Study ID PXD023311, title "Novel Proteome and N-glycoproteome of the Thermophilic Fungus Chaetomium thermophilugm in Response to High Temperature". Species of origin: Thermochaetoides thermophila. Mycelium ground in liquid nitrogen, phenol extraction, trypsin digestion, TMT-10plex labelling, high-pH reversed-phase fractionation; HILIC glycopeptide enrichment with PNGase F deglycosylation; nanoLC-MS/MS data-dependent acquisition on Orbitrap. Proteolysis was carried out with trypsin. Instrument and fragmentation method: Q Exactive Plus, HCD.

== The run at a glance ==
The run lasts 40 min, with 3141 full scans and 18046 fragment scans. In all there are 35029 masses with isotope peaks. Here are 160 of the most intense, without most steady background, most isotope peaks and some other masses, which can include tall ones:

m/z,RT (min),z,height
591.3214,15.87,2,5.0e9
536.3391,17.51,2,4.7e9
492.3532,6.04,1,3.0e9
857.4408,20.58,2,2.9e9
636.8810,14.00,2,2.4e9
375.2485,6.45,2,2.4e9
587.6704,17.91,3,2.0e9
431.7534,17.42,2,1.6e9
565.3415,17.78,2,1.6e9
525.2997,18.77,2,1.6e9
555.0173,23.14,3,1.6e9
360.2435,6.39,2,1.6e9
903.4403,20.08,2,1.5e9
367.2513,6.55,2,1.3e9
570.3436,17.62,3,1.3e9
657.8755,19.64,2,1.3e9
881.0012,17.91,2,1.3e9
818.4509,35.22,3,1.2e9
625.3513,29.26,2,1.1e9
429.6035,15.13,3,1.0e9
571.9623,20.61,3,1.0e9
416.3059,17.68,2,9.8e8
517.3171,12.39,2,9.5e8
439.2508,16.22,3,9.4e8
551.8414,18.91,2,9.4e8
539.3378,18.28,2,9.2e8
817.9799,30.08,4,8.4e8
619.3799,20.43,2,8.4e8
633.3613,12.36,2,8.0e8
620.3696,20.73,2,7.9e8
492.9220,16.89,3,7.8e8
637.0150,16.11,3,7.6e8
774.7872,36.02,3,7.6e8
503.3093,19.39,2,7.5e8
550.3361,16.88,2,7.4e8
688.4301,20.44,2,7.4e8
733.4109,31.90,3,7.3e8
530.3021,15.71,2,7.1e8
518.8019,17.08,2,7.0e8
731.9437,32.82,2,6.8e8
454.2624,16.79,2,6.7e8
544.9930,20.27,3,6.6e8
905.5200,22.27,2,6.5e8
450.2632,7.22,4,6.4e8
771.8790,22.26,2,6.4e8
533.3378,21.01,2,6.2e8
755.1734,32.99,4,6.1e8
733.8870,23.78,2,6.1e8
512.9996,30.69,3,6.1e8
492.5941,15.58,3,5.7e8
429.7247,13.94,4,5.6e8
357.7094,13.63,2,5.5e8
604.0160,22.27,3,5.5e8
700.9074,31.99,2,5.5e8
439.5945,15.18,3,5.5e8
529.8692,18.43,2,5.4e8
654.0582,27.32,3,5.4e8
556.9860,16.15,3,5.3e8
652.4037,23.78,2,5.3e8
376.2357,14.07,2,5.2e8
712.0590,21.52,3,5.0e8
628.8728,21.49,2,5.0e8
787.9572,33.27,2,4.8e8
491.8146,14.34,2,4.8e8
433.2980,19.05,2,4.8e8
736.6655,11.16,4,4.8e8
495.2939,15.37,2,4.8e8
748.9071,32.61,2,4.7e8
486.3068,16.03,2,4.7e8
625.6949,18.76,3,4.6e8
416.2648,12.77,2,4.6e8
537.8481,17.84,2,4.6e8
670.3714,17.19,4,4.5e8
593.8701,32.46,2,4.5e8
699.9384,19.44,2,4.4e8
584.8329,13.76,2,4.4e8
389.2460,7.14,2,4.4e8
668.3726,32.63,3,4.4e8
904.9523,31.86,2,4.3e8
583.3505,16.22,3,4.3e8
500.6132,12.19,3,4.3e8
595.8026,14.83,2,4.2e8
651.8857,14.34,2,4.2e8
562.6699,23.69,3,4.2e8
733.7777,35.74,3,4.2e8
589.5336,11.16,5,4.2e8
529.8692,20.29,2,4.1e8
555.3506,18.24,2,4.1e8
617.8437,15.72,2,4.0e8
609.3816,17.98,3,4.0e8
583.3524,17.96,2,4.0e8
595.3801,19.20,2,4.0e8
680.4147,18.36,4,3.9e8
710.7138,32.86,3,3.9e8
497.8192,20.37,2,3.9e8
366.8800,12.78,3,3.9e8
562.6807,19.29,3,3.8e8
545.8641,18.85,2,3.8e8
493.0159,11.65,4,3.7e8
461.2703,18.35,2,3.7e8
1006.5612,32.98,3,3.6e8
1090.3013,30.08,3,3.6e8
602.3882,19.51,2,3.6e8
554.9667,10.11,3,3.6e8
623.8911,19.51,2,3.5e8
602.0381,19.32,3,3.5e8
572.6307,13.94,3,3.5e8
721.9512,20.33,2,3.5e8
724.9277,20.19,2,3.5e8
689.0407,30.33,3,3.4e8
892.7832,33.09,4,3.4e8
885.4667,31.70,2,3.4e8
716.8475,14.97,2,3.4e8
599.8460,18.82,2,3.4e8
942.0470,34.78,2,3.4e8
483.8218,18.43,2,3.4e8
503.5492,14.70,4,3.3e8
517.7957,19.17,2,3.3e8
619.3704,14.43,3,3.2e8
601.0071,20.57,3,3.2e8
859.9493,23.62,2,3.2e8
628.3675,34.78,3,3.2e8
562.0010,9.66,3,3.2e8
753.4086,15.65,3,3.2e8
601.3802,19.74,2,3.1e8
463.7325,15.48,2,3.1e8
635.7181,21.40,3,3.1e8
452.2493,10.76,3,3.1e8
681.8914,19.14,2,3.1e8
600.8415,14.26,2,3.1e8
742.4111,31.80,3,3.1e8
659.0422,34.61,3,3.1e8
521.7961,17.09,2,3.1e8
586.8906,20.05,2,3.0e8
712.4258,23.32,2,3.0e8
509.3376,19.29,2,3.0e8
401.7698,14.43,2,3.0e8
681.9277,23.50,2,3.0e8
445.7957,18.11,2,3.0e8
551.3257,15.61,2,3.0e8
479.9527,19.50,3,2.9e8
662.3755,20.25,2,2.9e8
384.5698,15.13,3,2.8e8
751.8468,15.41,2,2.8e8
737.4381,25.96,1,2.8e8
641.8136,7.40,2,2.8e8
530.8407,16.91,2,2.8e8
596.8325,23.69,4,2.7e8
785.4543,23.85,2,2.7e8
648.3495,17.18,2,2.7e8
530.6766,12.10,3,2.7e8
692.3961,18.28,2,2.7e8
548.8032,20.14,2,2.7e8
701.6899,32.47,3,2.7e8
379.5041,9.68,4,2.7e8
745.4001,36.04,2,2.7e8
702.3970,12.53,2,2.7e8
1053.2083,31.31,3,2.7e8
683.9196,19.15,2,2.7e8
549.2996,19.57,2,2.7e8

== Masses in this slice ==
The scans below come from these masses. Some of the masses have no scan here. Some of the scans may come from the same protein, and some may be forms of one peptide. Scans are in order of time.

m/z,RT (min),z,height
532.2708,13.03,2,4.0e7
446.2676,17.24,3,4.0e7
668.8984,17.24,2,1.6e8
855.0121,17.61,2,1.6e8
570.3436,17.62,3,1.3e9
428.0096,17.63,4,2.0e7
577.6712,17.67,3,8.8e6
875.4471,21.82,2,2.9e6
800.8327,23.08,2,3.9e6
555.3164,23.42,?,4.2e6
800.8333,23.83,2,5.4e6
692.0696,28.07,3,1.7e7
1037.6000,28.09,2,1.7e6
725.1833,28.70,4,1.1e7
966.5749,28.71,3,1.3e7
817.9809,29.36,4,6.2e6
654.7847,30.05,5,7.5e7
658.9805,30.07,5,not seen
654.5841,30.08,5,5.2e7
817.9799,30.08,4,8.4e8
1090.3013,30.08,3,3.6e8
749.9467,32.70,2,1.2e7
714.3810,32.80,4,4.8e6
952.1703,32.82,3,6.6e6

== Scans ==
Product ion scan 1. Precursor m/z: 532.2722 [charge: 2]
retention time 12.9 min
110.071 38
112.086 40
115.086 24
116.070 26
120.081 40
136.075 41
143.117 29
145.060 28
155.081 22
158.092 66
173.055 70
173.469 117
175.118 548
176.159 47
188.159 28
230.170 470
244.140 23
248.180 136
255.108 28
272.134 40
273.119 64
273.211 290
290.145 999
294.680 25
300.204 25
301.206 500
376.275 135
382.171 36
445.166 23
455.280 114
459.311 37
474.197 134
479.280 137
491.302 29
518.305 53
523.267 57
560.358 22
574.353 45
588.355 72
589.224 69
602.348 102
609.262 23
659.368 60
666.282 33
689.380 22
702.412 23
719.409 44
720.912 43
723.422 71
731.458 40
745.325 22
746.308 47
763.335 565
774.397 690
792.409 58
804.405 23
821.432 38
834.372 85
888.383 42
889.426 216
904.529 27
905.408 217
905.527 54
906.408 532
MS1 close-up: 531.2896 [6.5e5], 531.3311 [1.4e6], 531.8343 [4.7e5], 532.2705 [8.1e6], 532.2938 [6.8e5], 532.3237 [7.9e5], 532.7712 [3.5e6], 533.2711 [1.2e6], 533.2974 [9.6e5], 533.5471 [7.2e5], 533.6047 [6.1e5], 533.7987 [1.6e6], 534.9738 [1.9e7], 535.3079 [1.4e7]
Marked peaks:
112.09  R-NH3 immonium
120.08  F immonium
145.06  int. GD-CO
155.08  int. PG
158.09  y1-NH3
173.06  int. GD
175.12  y1
230.17  whole tag
272.13  y2-H2O
273.12  y2-NH3
273.21  a1
290.15  y2
301.21  b1
382.17  y7++
445.17  y4-NH3
455.28  b3
474.20  int. PGFGD
523.27  prec-H2O++
574.35  a4
589.22  int. PGFGDN[Deamidated]
602.35  b4
609.26  y5
659.37  b5
666.28  y6
745.33  y7-H2O
746.31  y7-NH3
763.34  y7
774.40  b6
889.43  b7
Rank 1: [TMT6plex]-APGFGDN[Deamidated]R
Certainty: 99%
From: Mitochondrial heat shock protein 60-like protein (CTHT_0006080, G0RYB3, Chaetomium thermophilum)

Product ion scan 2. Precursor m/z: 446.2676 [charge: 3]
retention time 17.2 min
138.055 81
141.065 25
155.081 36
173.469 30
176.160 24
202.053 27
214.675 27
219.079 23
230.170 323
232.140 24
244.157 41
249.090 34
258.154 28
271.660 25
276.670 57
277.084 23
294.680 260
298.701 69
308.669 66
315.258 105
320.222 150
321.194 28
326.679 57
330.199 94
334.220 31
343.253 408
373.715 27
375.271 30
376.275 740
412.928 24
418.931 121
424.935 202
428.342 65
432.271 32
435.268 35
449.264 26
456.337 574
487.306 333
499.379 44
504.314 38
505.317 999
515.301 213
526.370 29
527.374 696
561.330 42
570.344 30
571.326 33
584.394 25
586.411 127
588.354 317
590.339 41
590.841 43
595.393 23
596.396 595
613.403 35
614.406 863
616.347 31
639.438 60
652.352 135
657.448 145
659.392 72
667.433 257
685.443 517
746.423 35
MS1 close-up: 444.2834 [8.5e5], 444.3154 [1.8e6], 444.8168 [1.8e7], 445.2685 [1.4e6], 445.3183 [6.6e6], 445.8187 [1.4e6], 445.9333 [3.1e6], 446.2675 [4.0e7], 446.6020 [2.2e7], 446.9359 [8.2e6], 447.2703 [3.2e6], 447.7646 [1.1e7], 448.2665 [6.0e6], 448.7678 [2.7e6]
Marked peaks:
219.08  int. AM[Oxidation]
230.17  whole tag
244.16  y2-H2O++
249.09  int. M[Oxidation]E-CO
277.08  int. M[Oxidation]E
294.68  y3-CH4SO++
315.26  a1
326.68  y3++
343.25  b1
376.28  y1
424.94  prec-CH4SO+++
428.34  a2
456.34  b2
487.31  y2-H2O
499.38  a3
505.32  y2
527.37  b3
586.41  a4
588.35  y3-CH4SO
596.40  b4-H2O
614.41  b4
652.35  y3
657.45  a5
659.39  y4-CH4SO
667.43  b5-H2O
685.44  b5
746.42  y5-CH4SO
Rank 1: [TMT6plex]-LIASAM[Oxidation]EK[TMT6plex]
Certainty: 99%
From: Mitochondrial heat shock protein 60-like protein (CTHT_0006080, G0RYB3, Chaetomium thermophilum)

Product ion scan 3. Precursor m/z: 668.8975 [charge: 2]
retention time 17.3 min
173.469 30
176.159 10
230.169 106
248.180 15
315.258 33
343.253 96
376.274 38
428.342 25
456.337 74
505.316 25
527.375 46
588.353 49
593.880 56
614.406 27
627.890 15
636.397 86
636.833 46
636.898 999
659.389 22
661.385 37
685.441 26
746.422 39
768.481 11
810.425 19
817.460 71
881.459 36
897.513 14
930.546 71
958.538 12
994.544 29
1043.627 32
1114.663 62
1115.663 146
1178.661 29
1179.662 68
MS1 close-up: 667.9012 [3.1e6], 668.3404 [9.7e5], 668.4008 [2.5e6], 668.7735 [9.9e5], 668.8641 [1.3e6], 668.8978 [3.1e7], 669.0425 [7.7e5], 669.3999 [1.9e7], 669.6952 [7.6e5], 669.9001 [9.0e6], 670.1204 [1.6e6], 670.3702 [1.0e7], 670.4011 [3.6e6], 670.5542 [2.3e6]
Same neutral mass as scan 2, in a different charge state and at about the same time. Recurring here: that scan's b1, b2, b3, b4, b5, y1 and y2.
Marked peaks:
230.17  whole tag
315.26  a1
343.25  b1
376.27  y1
428.34  a2
456.34  b2
505.32  y2
527.38  b3
588.35  y3-CH4SO
614.41  b4
636.90  prec-CH4SO++
659.39  y4-CH4SO
685.44  b5
746.42  y5-CH4SO
768.48  b6-CH4SO
810.43  y5
817.46  y6-CH4SO
881.46  y6
930.55  y7-CH4SO
994.54  y7
Rank 1: [TMT6plex]-LIASAM[Oxidation]EK[TMT6plex]
Certainty: 99%
From: Mitochondrial heat shock protein 60-like protein (CTHT_0006080, G0RYB3, Chaetomium thermophilum)

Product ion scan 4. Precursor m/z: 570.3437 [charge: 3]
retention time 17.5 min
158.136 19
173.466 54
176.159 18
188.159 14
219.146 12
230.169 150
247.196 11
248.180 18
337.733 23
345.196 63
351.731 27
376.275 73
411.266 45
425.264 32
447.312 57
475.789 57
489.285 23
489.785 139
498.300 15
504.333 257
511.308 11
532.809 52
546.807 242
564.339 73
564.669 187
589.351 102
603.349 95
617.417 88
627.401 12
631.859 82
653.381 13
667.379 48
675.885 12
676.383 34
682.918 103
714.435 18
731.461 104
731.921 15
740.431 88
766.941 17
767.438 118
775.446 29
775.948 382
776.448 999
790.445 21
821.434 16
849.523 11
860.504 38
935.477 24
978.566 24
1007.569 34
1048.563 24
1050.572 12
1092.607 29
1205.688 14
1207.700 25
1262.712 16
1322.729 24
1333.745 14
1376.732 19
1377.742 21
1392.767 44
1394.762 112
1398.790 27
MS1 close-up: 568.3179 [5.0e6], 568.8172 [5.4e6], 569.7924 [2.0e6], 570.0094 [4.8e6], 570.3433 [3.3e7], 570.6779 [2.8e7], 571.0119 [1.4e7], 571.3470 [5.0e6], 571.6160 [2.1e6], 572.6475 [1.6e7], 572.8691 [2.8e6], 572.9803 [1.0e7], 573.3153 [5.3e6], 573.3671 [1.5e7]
Marked peaks:
230.17  whole tag
345.20  b1
351.73  b2++
376.28  y1
425.26  b3++
447.31  y2
489.79  b4++
504.33  y3
546.81  b5++
564.34  prec-H2O+++
564.67  prec-NH3+++
603.35  b6++
617.42  y4
631.86  b7++
667.38  b8++
682.92  y8++
714.44  y5-NH3
731.46  y5
849.52  b3
860.50  y6
978.57  b4
1007.57  y7
1092.61  b5
1205.69  b6
1262.71  b7
1333.75  b8
Rank 1: [TMT6plex]-DK[TMT6plex]FENLGAK[TMT6plex]
Certainty: 99%
From: Mitochondrial heat shock protein 60-like protein (CTHT_0006080, G0RYB3, Chaetomium thermophilum)

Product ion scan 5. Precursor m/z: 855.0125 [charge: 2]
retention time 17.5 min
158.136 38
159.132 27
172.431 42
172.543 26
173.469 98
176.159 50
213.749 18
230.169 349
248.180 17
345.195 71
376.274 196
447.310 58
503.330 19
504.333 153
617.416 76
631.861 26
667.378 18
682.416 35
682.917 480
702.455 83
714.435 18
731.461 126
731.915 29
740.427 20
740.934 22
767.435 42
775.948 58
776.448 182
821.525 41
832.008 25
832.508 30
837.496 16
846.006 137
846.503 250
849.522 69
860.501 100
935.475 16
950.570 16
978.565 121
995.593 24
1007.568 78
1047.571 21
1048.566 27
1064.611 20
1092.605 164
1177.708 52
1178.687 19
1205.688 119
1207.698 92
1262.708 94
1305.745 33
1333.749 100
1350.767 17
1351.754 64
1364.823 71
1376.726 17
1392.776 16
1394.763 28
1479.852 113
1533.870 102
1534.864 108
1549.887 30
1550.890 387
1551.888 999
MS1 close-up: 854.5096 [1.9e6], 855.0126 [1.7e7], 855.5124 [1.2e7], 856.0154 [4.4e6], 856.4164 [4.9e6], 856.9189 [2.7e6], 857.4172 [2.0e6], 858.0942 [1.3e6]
Same neutral mass as scan 4, in a different charge state and at about the same time. Shared peaks include scan 4's y1, y2, y3, y4, y5, y6, y7 and y8++.
Marked peaks:
230.17  whole tag
345.20  b1
376.27  y1
447.31  y2
504.33  y3
617.42  y4
631.86  b7++
667.38  b8++
682.92  y8++
702.46  b2
714.44  y5-NH3
731.46  y5
821.53  a3
846.01  prec-H2O++
846.50  prec-NH3++
849.52  b3
860.50  y6
950.57  a4
978.57  b4
1007.57  y7
1064.61  a5
1092.61  b5
1205.69  b6
1262.71  b7
1305.75  a8
1333.75  b8
1364.82  y8
Rank 1: [TMT6plex]-DK[TMT6plex]FENLGAK[TMT6plex]
Certainty: 99%
From: Mitochondrial heat shock protein 60-like protein (CTHT_0006080, G0RYB3, Chaetomium thermophilum)

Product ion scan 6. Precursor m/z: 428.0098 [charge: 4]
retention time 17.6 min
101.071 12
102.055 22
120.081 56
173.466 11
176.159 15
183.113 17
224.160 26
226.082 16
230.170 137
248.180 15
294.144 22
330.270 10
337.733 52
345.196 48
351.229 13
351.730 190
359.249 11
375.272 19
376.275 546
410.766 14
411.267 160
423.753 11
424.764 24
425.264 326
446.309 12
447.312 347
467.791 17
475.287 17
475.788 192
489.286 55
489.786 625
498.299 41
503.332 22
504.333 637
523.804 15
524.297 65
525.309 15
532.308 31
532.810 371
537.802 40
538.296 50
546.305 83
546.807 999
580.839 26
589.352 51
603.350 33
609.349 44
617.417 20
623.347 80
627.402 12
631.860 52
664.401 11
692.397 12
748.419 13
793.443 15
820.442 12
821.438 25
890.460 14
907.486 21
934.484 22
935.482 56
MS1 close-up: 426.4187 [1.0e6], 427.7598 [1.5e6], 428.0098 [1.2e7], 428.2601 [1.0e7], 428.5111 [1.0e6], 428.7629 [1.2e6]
Same neutral mass as scan 5, in a different charge state and at about the same time. Recurring here: that scan's b1, b7++, y1, y2, y3 and y4.
Marked peaks:
102.06  E immonium
120.08  F immonium
224.16  y2++
230.17  whole tag
345.20  b1
351.73  b2++
359.25  y1-NH3
376.28  y1
423.75  prec-NH3++++
425.26  b3++
447.31  y2
489.79  b4++
504.33  y3
537.80  b5-H2O++
538.30  b5-NH3++
546.81  b5++
603.35  b6++
617.42  y4
623.35  b7-NH3++
631.86  b7++
748.42  int. K[TMT6plex]FEN
Rank 1: [TMT6plex]-DK[TMT6plex]FENLGAK[TMT6plex]
Certainty: 99%
From: Mitochondrial heat shock protein 60-like protein (CTHT_0006080, G0RYB3, Chaetomium thermophilum)

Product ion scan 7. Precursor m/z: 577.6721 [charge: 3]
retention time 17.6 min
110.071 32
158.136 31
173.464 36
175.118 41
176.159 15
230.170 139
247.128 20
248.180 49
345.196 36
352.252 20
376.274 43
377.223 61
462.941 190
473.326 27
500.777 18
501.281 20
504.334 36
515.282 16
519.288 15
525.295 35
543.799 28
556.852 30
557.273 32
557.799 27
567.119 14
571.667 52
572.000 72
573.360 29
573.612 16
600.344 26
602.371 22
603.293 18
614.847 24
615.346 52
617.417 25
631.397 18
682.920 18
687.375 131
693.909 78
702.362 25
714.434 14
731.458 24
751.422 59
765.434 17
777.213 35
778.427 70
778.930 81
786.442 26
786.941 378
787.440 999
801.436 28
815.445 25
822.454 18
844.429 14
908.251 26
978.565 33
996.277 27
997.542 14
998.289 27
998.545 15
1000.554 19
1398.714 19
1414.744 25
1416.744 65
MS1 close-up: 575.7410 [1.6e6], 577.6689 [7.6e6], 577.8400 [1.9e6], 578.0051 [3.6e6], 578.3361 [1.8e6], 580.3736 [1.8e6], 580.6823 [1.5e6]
Marked peaks:
230.17  whole tag
345.20  b1
376.27  y1
462.94  y8+++
500.78  b4++
501.28  b4++ iso1
504.33  y3
515.28  y7++
557.80  b5++
571.67  prec-H2O+++
572.00  prec-NH3+++
617.42  y4
693.91  y8++
714.43  y5-NH3
731.46  y5
1000.55  b4
Rank 1: [TMT6plex]-DK[TMT6plex]FENLGAK[TMT6plex] plus a sodium ion in place of a proton (+21.982 Da), site not determined
Certainty: 40%
Runners-up: another sequence or form [60%]
From: Mitochondrial heat shock protein 60-like protein (CTHT_0006080, G0RYB3, Chaetomium thermophilum), if the peptide is right

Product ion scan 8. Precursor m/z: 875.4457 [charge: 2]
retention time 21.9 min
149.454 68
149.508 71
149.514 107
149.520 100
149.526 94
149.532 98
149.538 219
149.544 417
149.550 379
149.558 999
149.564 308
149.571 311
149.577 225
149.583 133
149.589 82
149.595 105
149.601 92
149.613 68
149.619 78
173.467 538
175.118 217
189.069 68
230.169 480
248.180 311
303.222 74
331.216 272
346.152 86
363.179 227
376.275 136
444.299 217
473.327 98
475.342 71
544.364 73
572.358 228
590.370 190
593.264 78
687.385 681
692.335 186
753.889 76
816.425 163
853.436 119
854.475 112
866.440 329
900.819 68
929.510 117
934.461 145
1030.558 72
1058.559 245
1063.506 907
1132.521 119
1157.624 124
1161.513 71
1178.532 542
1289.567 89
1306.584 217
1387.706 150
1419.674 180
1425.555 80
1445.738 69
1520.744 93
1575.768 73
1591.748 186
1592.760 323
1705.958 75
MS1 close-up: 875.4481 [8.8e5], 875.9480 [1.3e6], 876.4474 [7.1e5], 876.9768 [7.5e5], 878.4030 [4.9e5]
Marked peaks:
175.12  y1
189.07  int. GM
230.17  whole tag
303.22  a1
331.22  b1
346.15  y3-NH3
363.18  y3
444.30  b2
544.36  a3
572.36  b3
593.26  y5
687.39  b4
692.34  y6
816.43  b5
866.44  prec-H2O++
929.51  b6
934.46  y8
1030.56  a7
1058.56  b7
1063.51  y9
1157.62  b8
1161.51  y10-NH3
1178.53  y10
1289.57  y11-NH3
1306.58  y11
1387.71  b10
1419.67  y12
1575.77  b12
Rank 1: [TMT6plex]-TLQDELEVTEGMR
Certainty: 99%
From: Mitochondrial heat shock protein 60-like protein (CTHT_0006080, G0RYB3, Chaetomium thermophilum)

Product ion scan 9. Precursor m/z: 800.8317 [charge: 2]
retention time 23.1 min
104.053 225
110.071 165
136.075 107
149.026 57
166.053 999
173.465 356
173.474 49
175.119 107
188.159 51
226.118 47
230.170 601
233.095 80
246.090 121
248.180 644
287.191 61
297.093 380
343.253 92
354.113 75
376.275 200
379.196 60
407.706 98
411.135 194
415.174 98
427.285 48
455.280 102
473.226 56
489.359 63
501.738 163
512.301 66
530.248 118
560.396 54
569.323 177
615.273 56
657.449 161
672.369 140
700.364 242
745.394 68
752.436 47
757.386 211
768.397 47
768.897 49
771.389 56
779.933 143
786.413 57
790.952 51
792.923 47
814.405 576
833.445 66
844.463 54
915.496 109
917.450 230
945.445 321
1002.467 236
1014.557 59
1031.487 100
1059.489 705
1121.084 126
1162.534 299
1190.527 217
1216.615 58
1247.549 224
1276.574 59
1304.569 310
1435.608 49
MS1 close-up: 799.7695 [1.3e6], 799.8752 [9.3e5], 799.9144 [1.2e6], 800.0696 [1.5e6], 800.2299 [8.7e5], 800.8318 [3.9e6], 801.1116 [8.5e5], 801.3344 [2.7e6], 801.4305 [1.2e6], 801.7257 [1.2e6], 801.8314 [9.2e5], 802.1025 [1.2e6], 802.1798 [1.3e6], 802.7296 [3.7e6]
Marked peaks:
104.05  M immonium
166.05  y1
226.12  int. PAG
230.17  whole tag
233.10  y2-CH4SO
246.09  int. GGM
287.19  b1
297.09  y2
354.11  y3
411.14  y4
427.29  a3
455.28  b3
512.30  b4
569.32  b5
672.37  a6
700.36  b6
757.39  b7
786.41  a8
814.41  b8
917.45  a9
945.45  b9
1002.47  b10
1031.49  a11
1059.49  b11
1162.53  a12
1190.53  b12
1247.55  b13
1276.57  a14
1304.57  b14
1435.61  b15
Rank 1: [TMT6plex]-GPAGGMGGMGGMGGMM[Oxidation]
Certainty: 99%
From: Mitochondrial heat shock protein 60-like protein (CTHT_0006080, G0RYB3, Chaetomium thermophilum)

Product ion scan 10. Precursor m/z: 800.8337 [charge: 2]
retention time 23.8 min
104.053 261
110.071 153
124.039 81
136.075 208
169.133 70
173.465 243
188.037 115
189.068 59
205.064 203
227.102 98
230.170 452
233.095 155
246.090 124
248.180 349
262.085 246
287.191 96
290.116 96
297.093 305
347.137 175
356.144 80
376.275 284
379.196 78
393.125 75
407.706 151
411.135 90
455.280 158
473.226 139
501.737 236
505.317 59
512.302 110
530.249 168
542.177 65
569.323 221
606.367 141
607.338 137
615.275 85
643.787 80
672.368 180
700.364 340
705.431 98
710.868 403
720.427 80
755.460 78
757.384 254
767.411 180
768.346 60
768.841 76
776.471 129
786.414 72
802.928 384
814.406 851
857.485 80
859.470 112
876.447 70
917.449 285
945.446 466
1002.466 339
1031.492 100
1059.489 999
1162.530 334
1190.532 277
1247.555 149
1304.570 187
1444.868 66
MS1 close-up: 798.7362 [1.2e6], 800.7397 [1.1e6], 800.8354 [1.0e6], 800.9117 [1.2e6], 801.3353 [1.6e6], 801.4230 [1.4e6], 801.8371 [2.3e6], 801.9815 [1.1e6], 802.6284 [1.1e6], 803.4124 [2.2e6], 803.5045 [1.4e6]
Same precursor as scan 9. A modification may sit on another residue here, which would move the fragments between the two sites. Shared peaks include scan 9's b9, b10, b11, b12, b13, b14, y2 and y4.
Marked peaks:
104.05  M immonium
189.07  int. GM
205.06  int. GM[Oxidation]
230.17  whole tag
233.10  y2-CH4SO
246.09  int. GGM
262.09  int. GGM[Oxidation]
287.19  b1
290.12  y3-CH4SO
297.09  y2
347.14  y4-CH4SO
393.13  y4-H2O
411.14  y4
455.28  b3
512.30  b4
542.18  y5
569.32  b5
672.37  a6
700.36  b6
757.38  b7
786.41  a8
814.41  b8
917.45  a9
945.45  b9
1002.47  b10
1031.49  a11
1059.49  b11
1162.53  a12
1190.53  b12
1247.56  b13
1304.57  b14
Rank 1: [TMT6plex]-GPAGGMGGMGGMGGM[Oxidation]M
Certainty: 95%
From: Mitochondrial heat shock protein 60-like protein (CTHT_0006080, G0RYB3, Chaetomium thermophilum)

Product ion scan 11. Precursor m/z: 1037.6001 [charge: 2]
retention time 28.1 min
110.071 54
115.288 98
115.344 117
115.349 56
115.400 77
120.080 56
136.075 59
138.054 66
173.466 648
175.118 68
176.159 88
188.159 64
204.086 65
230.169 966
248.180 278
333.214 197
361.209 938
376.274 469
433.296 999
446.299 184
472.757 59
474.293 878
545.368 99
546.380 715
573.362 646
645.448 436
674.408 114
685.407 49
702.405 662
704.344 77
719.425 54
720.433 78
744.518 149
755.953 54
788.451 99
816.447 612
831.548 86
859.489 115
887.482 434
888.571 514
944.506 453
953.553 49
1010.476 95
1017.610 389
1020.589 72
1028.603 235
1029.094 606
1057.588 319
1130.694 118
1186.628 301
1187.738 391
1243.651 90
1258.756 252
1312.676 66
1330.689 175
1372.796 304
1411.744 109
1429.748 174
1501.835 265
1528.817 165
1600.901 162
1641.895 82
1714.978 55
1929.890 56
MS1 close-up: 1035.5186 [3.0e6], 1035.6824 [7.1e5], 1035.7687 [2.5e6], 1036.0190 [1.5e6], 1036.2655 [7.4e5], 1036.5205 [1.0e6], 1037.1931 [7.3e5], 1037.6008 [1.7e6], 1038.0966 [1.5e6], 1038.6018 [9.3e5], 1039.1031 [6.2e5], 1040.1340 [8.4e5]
Marked peaks:
230.17  whole tag
333.21  a1
361.21  b1
376.27  y1
433.30  y2
446.30  a2
474.29  b2
545.37  a3
546.38  y3
573.36  b3
645.45  y4
674.41  a4
702.41  b4
744.52  y5
788.45  a5
816.45  b5
831.55  y6
859.49  a6
887.48  b6
888.57  y7
944.51  b7
1017.61  y8
1028.60  prec-H2O++
1029.09  prec-NH3++
1057.59  b8
1130.69  y9
1186.63  b9
1243.65  b10
1258.76  y11
1312.68  b11-H2O
1330.69  b11
1372.80  y12
1411.74  b12-H2O
1429.75  b12
1501.84  y13
1528.82  b13
1600.90  y14
1641.90  b14
Rank 1: [TMT6plex]-MIVENAGLEGSVVIGK[TMT6plex]
Certainty: 99%
From: Mitochondrial heat shock protein 60-like protein (CTHT_0006080, G0RYB3, Chaetomium thermophilum)

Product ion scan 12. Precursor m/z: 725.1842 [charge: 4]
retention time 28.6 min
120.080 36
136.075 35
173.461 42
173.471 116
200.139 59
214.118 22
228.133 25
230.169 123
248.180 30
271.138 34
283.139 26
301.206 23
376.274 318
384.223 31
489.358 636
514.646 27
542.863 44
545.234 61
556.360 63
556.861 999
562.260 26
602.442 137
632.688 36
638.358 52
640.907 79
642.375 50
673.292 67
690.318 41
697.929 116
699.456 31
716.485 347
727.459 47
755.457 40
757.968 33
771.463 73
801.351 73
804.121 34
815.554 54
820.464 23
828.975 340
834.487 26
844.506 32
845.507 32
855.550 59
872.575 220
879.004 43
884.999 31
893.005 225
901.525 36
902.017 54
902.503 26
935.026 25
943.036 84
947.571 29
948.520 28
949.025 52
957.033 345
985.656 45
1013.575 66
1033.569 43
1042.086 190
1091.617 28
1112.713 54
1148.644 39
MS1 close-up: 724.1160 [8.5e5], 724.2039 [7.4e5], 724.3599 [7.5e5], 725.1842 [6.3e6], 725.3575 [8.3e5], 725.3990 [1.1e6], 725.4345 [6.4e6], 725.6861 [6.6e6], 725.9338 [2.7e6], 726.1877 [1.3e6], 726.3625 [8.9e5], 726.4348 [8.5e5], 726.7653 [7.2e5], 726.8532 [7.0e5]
Marked peaks:
120.08  F immonium
200.14  int. LN-CO
214.12  int. VN
228.13  int. LN
230.17  whole tag
271.14  int. GVN
283.14  int. PAN
301.21  b1
376.27  y1
384.22  int. LGVN
489.36  y2
545.23  int. PANFD
556.86  b6++
602.44  y3
640.91  b8++
642.38  b4
673.29  int. PANFDQ
697.93  b9++
699.46  y4-NH3
716.49  y4
727.46  a5
755.46  b5
771.46  b10++
815.55  y5
820.46  b11-NH3++
828.98  b11++
855.55  y6-NH3
872.58  y6
885.00  y14-NH3++
893.01  b12++
948.52  b13-NH3++
949.03  b13-NH3++ iso1
957.03  b13++
985.66  y7
1013.58  b14++
1033.57  b15-NH3++
1042.09  b15++
1091.62  b16++
1112.71  b6
1148.64  b17++
Rank 1: [TMT6plex]-ALNNLK[TMT6plex]PANFDQQLGVNIIK[TMT6plex]
Certainty: 99%
From: Mitochondrial heat shock protein 60-like protein (CTHT_0006080, G0RYB3, Chaetomium thermophilum)

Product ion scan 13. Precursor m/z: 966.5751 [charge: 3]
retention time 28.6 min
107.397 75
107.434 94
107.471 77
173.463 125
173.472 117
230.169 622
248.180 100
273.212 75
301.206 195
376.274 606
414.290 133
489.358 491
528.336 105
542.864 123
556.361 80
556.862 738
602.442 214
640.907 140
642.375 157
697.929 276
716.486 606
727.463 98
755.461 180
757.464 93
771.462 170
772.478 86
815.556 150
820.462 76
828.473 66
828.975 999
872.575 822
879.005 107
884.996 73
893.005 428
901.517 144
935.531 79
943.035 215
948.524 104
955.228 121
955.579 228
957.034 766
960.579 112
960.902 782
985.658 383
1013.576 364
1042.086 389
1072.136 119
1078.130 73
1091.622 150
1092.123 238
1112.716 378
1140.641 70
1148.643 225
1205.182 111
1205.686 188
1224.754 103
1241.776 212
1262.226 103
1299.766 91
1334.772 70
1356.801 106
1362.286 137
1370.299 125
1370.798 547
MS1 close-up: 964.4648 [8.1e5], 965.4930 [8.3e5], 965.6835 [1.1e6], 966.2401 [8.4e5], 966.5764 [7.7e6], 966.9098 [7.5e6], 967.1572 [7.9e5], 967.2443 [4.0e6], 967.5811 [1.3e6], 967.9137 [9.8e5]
The same neutral mass as scan 12, in a different charge state and at about the same time. Shared peaks include that scan's b17++, y1, y2, y3, y4, y5, y6 and y7.
Marked peaks:
230.17  whole tag
273.21  a1
301.21  b1
376.27  y1
414.29  b2
489.36  y2
528.34  b3
556.86  b6++
602.44  y3
640.91  b8++
642.38  b4
697.93  b9++
716.49  y4
727.46  a5
755.46  b5
771.46  b10++
815.56  y5
820.46  b11-NH3++
828.98  b11++
872.58  y6
885.00  y14-NH3++
893.01  b12++
948.52  b13-NH3++
957.03  b13++
960.58  prec-H2O+++
960.90  prec-NH3+++
985.66  y7
1013.58  b14++
1042.09  b15++
1072.14  y15++
1091.62  b16++
1092.12  b16++ iso1
1112.72  b6
1148.64  b17++
1205.18  b18++
1205.69  b18++ iso1
1224.75  y9-NH3
1241.78  y9
1356.80  y10
Rank 1: [TMT6plex]-ALNNLK[TMT6plex]PANFDQQLGVNIIK[TMT6plex]
Certainty: 99%
From: Mitochondrial heat shock protein 60-like protein (CTHT_0006080, G0RYB3, Chaetomium thermophilum)

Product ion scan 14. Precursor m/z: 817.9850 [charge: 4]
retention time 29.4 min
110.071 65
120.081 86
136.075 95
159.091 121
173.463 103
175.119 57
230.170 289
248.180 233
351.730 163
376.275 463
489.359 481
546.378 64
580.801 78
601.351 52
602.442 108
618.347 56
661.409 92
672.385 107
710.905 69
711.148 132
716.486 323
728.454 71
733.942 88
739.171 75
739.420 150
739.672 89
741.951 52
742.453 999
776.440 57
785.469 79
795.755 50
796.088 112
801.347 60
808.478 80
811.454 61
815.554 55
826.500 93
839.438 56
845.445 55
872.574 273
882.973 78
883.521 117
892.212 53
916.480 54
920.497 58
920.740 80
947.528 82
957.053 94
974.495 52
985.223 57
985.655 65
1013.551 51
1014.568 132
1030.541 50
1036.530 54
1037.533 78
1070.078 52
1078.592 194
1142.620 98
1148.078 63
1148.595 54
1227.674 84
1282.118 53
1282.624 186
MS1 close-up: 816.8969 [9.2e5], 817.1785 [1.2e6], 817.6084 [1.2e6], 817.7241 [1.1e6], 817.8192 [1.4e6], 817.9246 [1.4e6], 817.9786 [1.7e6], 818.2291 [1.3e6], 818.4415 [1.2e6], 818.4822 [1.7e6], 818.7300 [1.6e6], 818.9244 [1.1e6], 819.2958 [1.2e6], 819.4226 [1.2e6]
Compared with scan 12, this peptide measures about 371.20 Da heavier. Shared peaks include that scan's y1, y2, y3, y4, y5, y6 and y7. Shifted by that mass, divided by the ion's charge: that scan's b6++ to 742.45 (b10++ here), b8++ to 826.50 (b12++ here), b9++ to 883.52 (b13++ here), b10++ to 957.05 (b14++ here), b11++ to 1014.57 (b15++ here).
Marked peaks:
120.08  F immonium
230.17  whole tag
376.28  y1
489.36  y2
601.35  b4
602.44  y3
672.39  b5
716.49  y4
733.94  b10-NH3++
742.45  b10++
785.47  b6
815.55  y5
826.50  b12++
872.57  y6
883.52  b13++
957.05  b14++
985.66  y7
1013.55  b8
1014.57  b15++
1070.08  b16-NH3++
1078.59  b16++
1142.62  b17++
1227.67  b19++
Rank 1: [TMT6plex]-ASVNALNNLK[TMT6plex]PANFDQQLGVNIIK[TMT6plex]
Certainty: 90%
From: Mitochondrial heat shock protein 60-like protein (CTHT_0006080, G0RYB3, Chaetomium thermophilum)

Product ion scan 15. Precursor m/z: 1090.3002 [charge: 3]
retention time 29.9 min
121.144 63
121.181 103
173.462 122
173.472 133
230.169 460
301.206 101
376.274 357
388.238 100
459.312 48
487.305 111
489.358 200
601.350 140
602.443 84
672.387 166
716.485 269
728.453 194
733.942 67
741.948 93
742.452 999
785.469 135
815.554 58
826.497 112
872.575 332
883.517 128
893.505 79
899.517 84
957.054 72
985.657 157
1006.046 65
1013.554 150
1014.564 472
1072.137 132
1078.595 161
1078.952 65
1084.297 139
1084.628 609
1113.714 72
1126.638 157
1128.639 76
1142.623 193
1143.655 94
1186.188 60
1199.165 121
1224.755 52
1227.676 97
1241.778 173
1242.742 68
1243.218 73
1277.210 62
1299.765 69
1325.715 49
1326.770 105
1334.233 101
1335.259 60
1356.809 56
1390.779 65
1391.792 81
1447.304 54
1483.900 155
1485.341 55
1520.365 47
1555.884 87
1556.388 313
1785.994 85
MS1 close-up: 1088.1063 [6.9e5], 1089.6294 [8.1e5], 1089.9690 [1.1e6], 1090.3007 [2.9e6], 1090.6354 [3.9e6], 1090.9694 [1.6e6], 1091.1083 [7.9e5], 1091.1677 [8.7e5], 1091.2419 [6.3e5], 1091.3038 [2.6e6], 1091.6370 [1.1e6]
Same neutral mass as scan 14, at another charge and at about the same time. The peaks in common include scan 14's b19++, y1, y2, y3, y4, y5, y6 and y7.
Marked peaks:
230.17  whole tag
301.21  b1
376.27  y1
388.24  b2
459.31  a3
487.31  b3
489.36  y2
601.35  b4
602.44  y3
672.39  b5
716.49  y4
733.94  b10-NH3++
742.45  b10++
785.47  b6
815.55  y5
826.50  b12++
872.58  y6
883.52  b13++
893.51  y14++
899.52  b7
957.05  b14++
985.66  y7
1006.05  b15-NH3++
1013.55  b8
1014.56  b15++
1072.14  y15++
1078.60  b16++
1084.30  prec-H2O+++
1084.63  prec-NH3+++
1113.71  y8
1126.64  b9
1142.62  b17++
1199.17  b18++
1224.76  y9-NH3
1227.68  b19++
1241.78  y9
1277.21  b20++
1325.72  b21-NH3++
1334.23  b21++
1356.81  y10
1390.78  b22++
1391.79  y21++
1447.30  b23++
1483.90  b10
1785.99  y14
Rank 1: [TMT6plex]-ASVNALNNLK[TMT6plex]PANFDQQLGVNIIK[TMT6plex]
Certainty: 99%
From: Mitochondrial heat shock protein 60-like protein (CTHT_0006080, G0RYB3, Chaetomium thermophilum)

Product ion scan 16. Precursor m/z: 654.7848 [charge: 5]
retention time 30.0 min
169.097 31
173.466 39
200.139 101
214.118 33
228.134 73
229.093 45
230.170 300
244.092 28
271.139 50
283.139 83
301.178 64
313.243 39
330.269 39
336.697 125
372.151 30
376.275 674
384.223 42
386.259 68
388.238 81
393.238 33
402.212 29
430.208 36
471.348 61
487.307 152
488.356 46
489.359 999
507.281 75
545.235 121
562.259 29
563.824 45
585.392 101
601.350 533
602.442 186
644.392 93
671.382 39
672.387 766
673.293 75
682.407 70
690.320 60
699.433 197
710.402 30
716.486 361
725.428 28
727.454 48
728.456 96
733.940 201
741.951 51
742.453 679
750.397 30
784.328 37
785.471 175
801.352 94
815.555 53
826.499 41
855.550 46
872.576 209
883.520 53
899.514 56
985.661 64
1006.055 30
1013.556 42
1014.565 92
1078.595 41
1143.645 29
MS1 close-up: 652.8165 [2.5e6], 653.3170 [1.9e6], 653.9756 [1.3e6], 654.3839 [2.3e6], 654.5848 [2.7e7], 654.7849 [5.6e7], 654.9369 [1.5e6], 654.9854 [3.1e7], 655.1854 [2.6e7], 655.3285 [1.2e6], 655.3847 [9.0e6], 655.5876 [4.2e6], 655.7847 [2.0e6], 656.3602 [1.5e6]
Marked peaks:
169.10  int. PA
200.14  int. LN-CO
214.12  int. VN
228.13  int. LN
229.09  int. NN
230.17  whole tag
244.09  int. DQ
271.14  int. GVN
283.14  int. PAN
372.15  int. DQQ
376.28  y1
384.22  int. LGVN
388.24  b2
430.21  int. PANF
471.35  y2-H2O
487.31  b3
489.36  y2
545.24  int. PANFD
585.39  int. NLK[TMT6plex]
601.35  b4
602.44  y3
644.39  a5
672.39  b5
673.29  int. PANFDQ
699.43  int. NNLK[TMT6plex]
716.49  y4
733.94  b10-NH3++
742.45  b10++
785.47  b6
815.56  y5
826.50  b12++
855.55  y6-NH3
872.58  y6
883.52  b13++
899.51  b7
985.66  y7
1006.06  b15-NH3++
1013.56  b8
1014.57  b15++
1078.60  b16++
Rank 1: [TMT6plex]-ASVNALNNLK[TMT6plex]PANFDQQLGVNIIK[TMT6plex] via the M+1 peak
Certainty: 98%
From: Mitochondrial heat shock protein 60-like protein (CTHT_0006080, G0RYB3, Chaetomium thermophilum)

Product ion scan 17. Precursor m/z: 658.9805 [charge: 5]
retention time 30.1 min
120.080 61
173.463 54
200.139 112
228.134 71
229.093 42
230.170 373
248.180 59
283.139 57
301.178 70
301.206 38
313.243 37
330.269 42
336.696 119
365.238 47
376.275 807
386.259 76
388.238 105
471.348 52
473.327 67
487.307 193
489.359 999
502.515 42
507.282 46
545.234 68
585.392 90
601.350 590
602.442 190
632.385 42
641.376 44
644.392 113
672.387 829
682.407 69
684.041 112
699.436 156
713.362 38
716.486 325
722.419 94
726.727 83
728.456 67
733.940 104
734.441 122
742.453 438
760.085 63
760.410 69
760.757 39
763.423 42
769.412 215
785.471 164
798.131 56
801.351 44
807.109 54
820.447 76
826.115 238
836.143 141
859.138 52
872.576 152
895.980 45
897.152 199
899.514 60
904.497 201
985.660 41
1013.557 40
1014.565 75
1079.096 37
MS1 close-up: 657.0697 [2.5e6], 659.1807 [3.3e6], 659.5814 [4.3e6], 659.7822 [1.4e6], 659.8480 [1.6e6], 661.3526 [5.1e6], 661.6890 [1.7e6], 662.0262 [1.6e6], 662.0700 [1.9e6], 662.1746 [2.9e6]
Marked peaks: none made
Rank 1: unassigned

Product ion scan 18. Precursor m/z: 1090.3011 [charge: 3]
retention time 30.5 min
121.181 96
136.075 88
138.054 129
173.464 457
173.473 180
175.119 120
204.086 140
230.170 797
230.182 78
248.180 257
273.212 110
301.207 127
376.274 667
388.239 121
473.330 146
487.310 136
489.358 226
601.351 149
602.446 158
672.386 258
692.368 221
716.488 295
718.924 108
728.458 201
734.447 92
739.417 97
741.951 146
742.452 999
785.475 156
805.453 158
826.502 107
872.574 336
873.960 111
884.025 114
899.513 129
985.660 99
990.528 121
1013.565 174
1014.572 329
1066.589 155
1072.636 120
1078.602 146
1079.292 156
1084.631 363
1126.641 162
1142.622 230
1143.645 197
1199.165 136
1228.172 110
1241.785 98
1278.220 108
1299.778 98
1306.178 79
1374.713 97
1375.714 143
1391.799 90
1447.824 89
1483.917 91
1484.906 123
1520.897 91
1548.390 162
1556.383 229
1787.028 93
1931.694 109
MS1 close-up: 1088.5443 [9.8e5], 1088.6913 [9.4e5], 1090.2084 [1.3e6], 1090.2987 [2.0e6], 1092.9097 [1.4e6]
Same precursor as scan 15. Recurring here: scan 15's y1, y2, y3, y4, y6, y7, y9 and y21++.
Marked peaks:
230.17  whole tag
273.21  a1
301.21  b1
376.27  y1
388.24  b2
487.31  b3
489.36  y2
601.35  b4
602.45  y3
672.39  b5
716.49  y4
742.45  b10++
785.48  b6
826.50  b12++
872.57  y6
899.51  b7
985.66  y7
1013.57  b8
1014.57  b15++
1078.60  b16++
1084.63  prec-NH3+++
1126.64  b9
1142.62  b17++
1199.17  b18++
1241.79  y9
1391.80  y21++
1483.92  b10
Rank 1: [TMT6plex]-ASVNALNNLK[TMT6plex]PANFDQQLGVNIIK[TMT6plex]
Certainty: 99%
From: Mitochondrial heat shock protein 60-like protein (CTHT_0006080, G0RYB3, Chaetomium thermophilum)

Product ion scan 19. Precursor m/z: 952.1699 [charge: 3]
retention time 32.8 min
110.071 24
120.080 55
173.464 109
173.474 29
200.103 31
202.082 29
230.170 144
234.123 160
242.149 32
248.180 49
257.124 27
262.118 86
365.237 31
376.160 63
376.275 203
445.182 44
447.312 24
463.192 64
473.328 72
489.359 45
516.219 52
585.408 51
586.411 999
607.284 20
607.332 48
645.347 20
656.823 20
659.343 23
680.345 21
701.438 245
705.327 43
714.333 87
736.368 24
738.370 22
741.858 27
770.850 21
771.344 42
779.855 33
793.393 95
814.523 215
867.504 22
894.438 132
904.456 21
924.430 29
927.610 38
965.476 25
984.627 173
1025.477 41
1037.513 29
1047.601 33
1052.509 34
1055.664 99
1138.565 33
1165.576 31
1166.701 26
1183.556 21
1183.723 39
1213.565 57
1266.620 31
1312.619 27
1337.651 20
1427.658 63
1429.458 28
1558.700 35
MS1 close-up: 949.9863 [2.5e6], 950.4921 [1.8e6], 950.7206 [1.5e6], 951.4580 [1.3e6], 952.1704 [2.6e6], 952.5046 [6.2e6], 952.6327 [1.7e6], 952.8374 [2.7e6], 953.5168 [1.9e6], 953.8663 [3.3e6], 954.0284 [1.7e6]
Marked peaks:
120.08  F immonium
200.10  int. QA
202.08  int. NS
230.17  whole tag
234.12  int. FN-CO
242.15  int. IQ
257.12  int. QAG
262.12  int. FN
376.28  y1
489.36  y2
586.41  y3
701.44  y4
814.52  y5
927.61  y6
984.63  y7
1055.66  y8
1166.70  y9-NH3
1183.72  y9
1213.57  b9
1427.66  b11
1558.70  b12
Rank 1: [TMT6plex]-GFNSATGE[Carbamidomethyl]YVDMIQAGILDPLK[TMT6plex]
Certainty: 60%
Runners-up: another sequence or form [40%]
From: Mitochondrial heat shock protein 60-like protein (CTHT_0006080, G0RYB3, Chaetomium thermophilum), if the peptide is right

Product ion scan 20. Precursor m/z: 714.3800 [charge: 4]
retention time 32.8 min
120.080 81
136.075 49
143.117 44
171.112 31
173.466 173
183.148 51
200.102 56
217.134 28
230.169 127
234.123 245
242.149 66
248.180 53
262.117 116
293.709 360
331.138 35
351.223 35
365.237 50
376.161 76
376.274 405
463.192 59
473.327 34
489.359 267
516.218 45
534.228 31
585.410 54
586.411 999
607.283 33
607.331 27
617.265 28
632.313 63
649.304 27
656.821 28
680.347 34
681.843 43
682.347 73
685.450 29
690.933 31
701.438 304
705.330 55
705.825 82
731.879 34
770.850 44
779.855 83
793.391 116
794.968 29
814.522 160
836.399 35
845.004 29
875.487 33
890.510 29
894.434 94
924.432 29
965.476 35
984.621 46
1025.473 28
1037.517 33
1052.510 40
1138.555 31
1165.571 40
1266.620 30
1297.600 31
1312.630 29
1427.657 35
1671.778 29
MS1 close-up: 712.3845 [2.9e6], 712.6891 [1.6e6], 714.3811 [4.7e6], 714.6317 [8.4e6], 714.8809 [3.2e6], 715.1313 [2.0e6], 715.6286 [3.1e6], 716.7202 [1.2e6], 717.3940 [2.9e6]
Marked peaks:
120.08  F immonium
136.08  Y immonium
143.12  int. GI-CO
171.11  int. GI
200.10  int. QA
230.17  whole tag
234.12  int. FN-CO
242.15  int. IQ
262.12  int. FN
293.71  y3++
351.22  y4++
376.27  y1
489.36  y2
586.41  y3
701.44  y4
814.52  y5
984.62  y7
1312.63  b10
1427.66  b11
1671.78  b13
Rank 1: [TMT6plex]-GFNSATGE[Carbamidomethyl]YVDMIQAGILDPLK[TMT6plex]
Certainty: 35%
Runners-up: another sequence or form [65%]
From: Mitochondrial heat shock protein 60-like protein (CTHT_0006080, G0RYB3, Chaetomium thermophilum), if the peptide is right

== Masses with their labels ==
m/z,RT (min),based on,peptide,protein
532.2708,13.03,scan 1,[TMT6plex]-APGFGDN[Deamidated]R,Mitochondrial heat shock protein 60-like protein (G0RYB3)
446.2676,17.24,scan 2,[TMT6plex]-LIASAM[Oxidation]EK[TMT6plex],Mitochondrial heat shock protein 60-like protein (G0RYB3)
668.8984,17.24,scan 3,[TMT6plex]-LIASAM[Oxidation]EK[TMT6plex],Mitochondrial heat shock protein 60-like protein (G0RYB3)
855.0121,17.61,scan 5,[TMT6plex]-DK[TMT6plex]FENLGAK[TMT6plex],Mitochondrial heat shock protein 60-like protein (G0RYB3)
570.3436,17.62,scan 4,[TMT6plex]-DK[TMT6plex]FENLGAK[TMT6plex],Mitochondrial heat shock protein 60-like protein (G0RYB3)
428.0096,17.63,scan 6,[TMT6plex]-DK[TMT6plex]FENLGAK[TMT6plex],Mitochondrial heat shock protein 60-like protein (G0RYB3)
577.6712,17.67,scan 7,[TMT6plex]-DK[TMT6plex]FENLGAK[TMT6plex] + a sodium ion in place of a proton (+21.982 Da) (site open) (only a guess),"Mitochondrial heat shock protein 60-like protein (G0RYB3), if the peptide is right"
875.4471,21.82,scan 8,[TMT6plex]-TLQDELEVTEGMR,Mitochondrial heat shock protein 60-like protein (G0RYB3)
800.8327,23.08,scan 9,[TMT6plex]-GPAGGMGGMGGMGGMM[Oxidation],Mitochondrial heat shock protein 60-like protein (G0RYB3)
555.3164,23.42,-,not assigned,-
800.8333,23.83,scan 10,[TMT6plex]-GPAGGMGGMGGMGGM[Oxidation]M,Mitochondrial heat shock protein 60-like protein (G0RYB3)
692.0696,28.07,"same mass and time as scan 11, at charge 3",[TMT6plex]-MIVENAGLEGSVVIGK[TMT6plex],Mitochondrial heat shock protein 60-like protein (G0RYB3)
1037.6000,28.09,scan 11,[TMT6plex]-MIVENAGLEGSVVIGK[TMT6plex],Mitochondrial heat shock protein 60-like protein (G0RYB3)
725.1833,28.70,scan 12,[TMT6plex]-ALNNLK[TMT6plex]PANFDQQLGVNIIK[TMT6plex],Mitochondrial heat shock protein 60-like protein (G0RYB3)
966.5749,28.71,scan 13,[TMT6plex]-ALNNLK[TMT6plex]PANFDQQLGVNIIK[TMT6plex],Mitochondrial heat shock protein 60-like protein (G0RYB3)
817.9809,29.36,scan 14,[TMT6plex]-ASVNALNNLK[TMT6plex]PANFDQQLGVNIIK[TMT6plex],Mitochondrial heat shock protein 60-like protein (G0RYB3)
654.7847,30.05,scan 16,[TMT6plex]-ASVNALNNLK[TMT6plex]PANFDQQLGVNIIK[TMT6plex] via the M+1 peak,Mitochondrial heat shock protein 60-like protein (G0RYB3)
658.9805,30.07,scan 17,not assigned,-
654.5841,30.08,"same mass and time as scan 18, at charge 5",[TMT6plex]-ASVNALNNLK[TMT6plex]PANFDQQLGVNIIK[TMT6plex],Mitochondrial heat shock protein 60-like protein (G0RYB3)
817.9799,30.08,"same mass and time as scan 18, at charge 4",[TMT6plex]-ASVNALNNLK[TMT6plex]PANFDQQLGVNIIK[TMT6plex],Mitochondrial heat shock protein 60-like protein (G0RYB3)
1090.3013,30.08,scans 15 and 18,[TMT6plex]-ASVNALNNLK[TMT6plex]PANFDQQLGVNIIK[TMT6plex],Mitochondrial heat shock protein 60-like protein (G0RYB3)
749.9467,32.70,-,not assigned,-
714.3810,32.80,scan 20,[TMT6plex]-GFNSATGE[Carbamidomethyl]YVDMIQAGILDPLK[TMT6plex] (only a guess),"Mitochondrial heat shock protein 60-like protein (G0RYB3), if the peptide is right"
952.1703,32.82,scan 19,[TMT6plex]-GFNSATGE[Carbamidomethyl]YVDMIQAGILDPLK[TMT6plex] (uncertain),"Mitochondrial heat shock protein 60-like protein (G0RYB3), if the peptide is right"

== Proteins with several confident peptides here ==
- Scans 1, 2, 3, 4, 5, 6, 8, 9, 10, 11, 12, 13, 14, 15, 16 and 18: 8 peptides of Mitochondrial heat shock protein 60-like protein (CTHT_0006080, G0RYB3, Chaetomium thermophilum). These scans cover residues 90-98, 187-194, 208-220, 304-311, 449-472, 481-496 and 560-575 of its 575 residues. Scans 7, 19 and 20 may belong here too.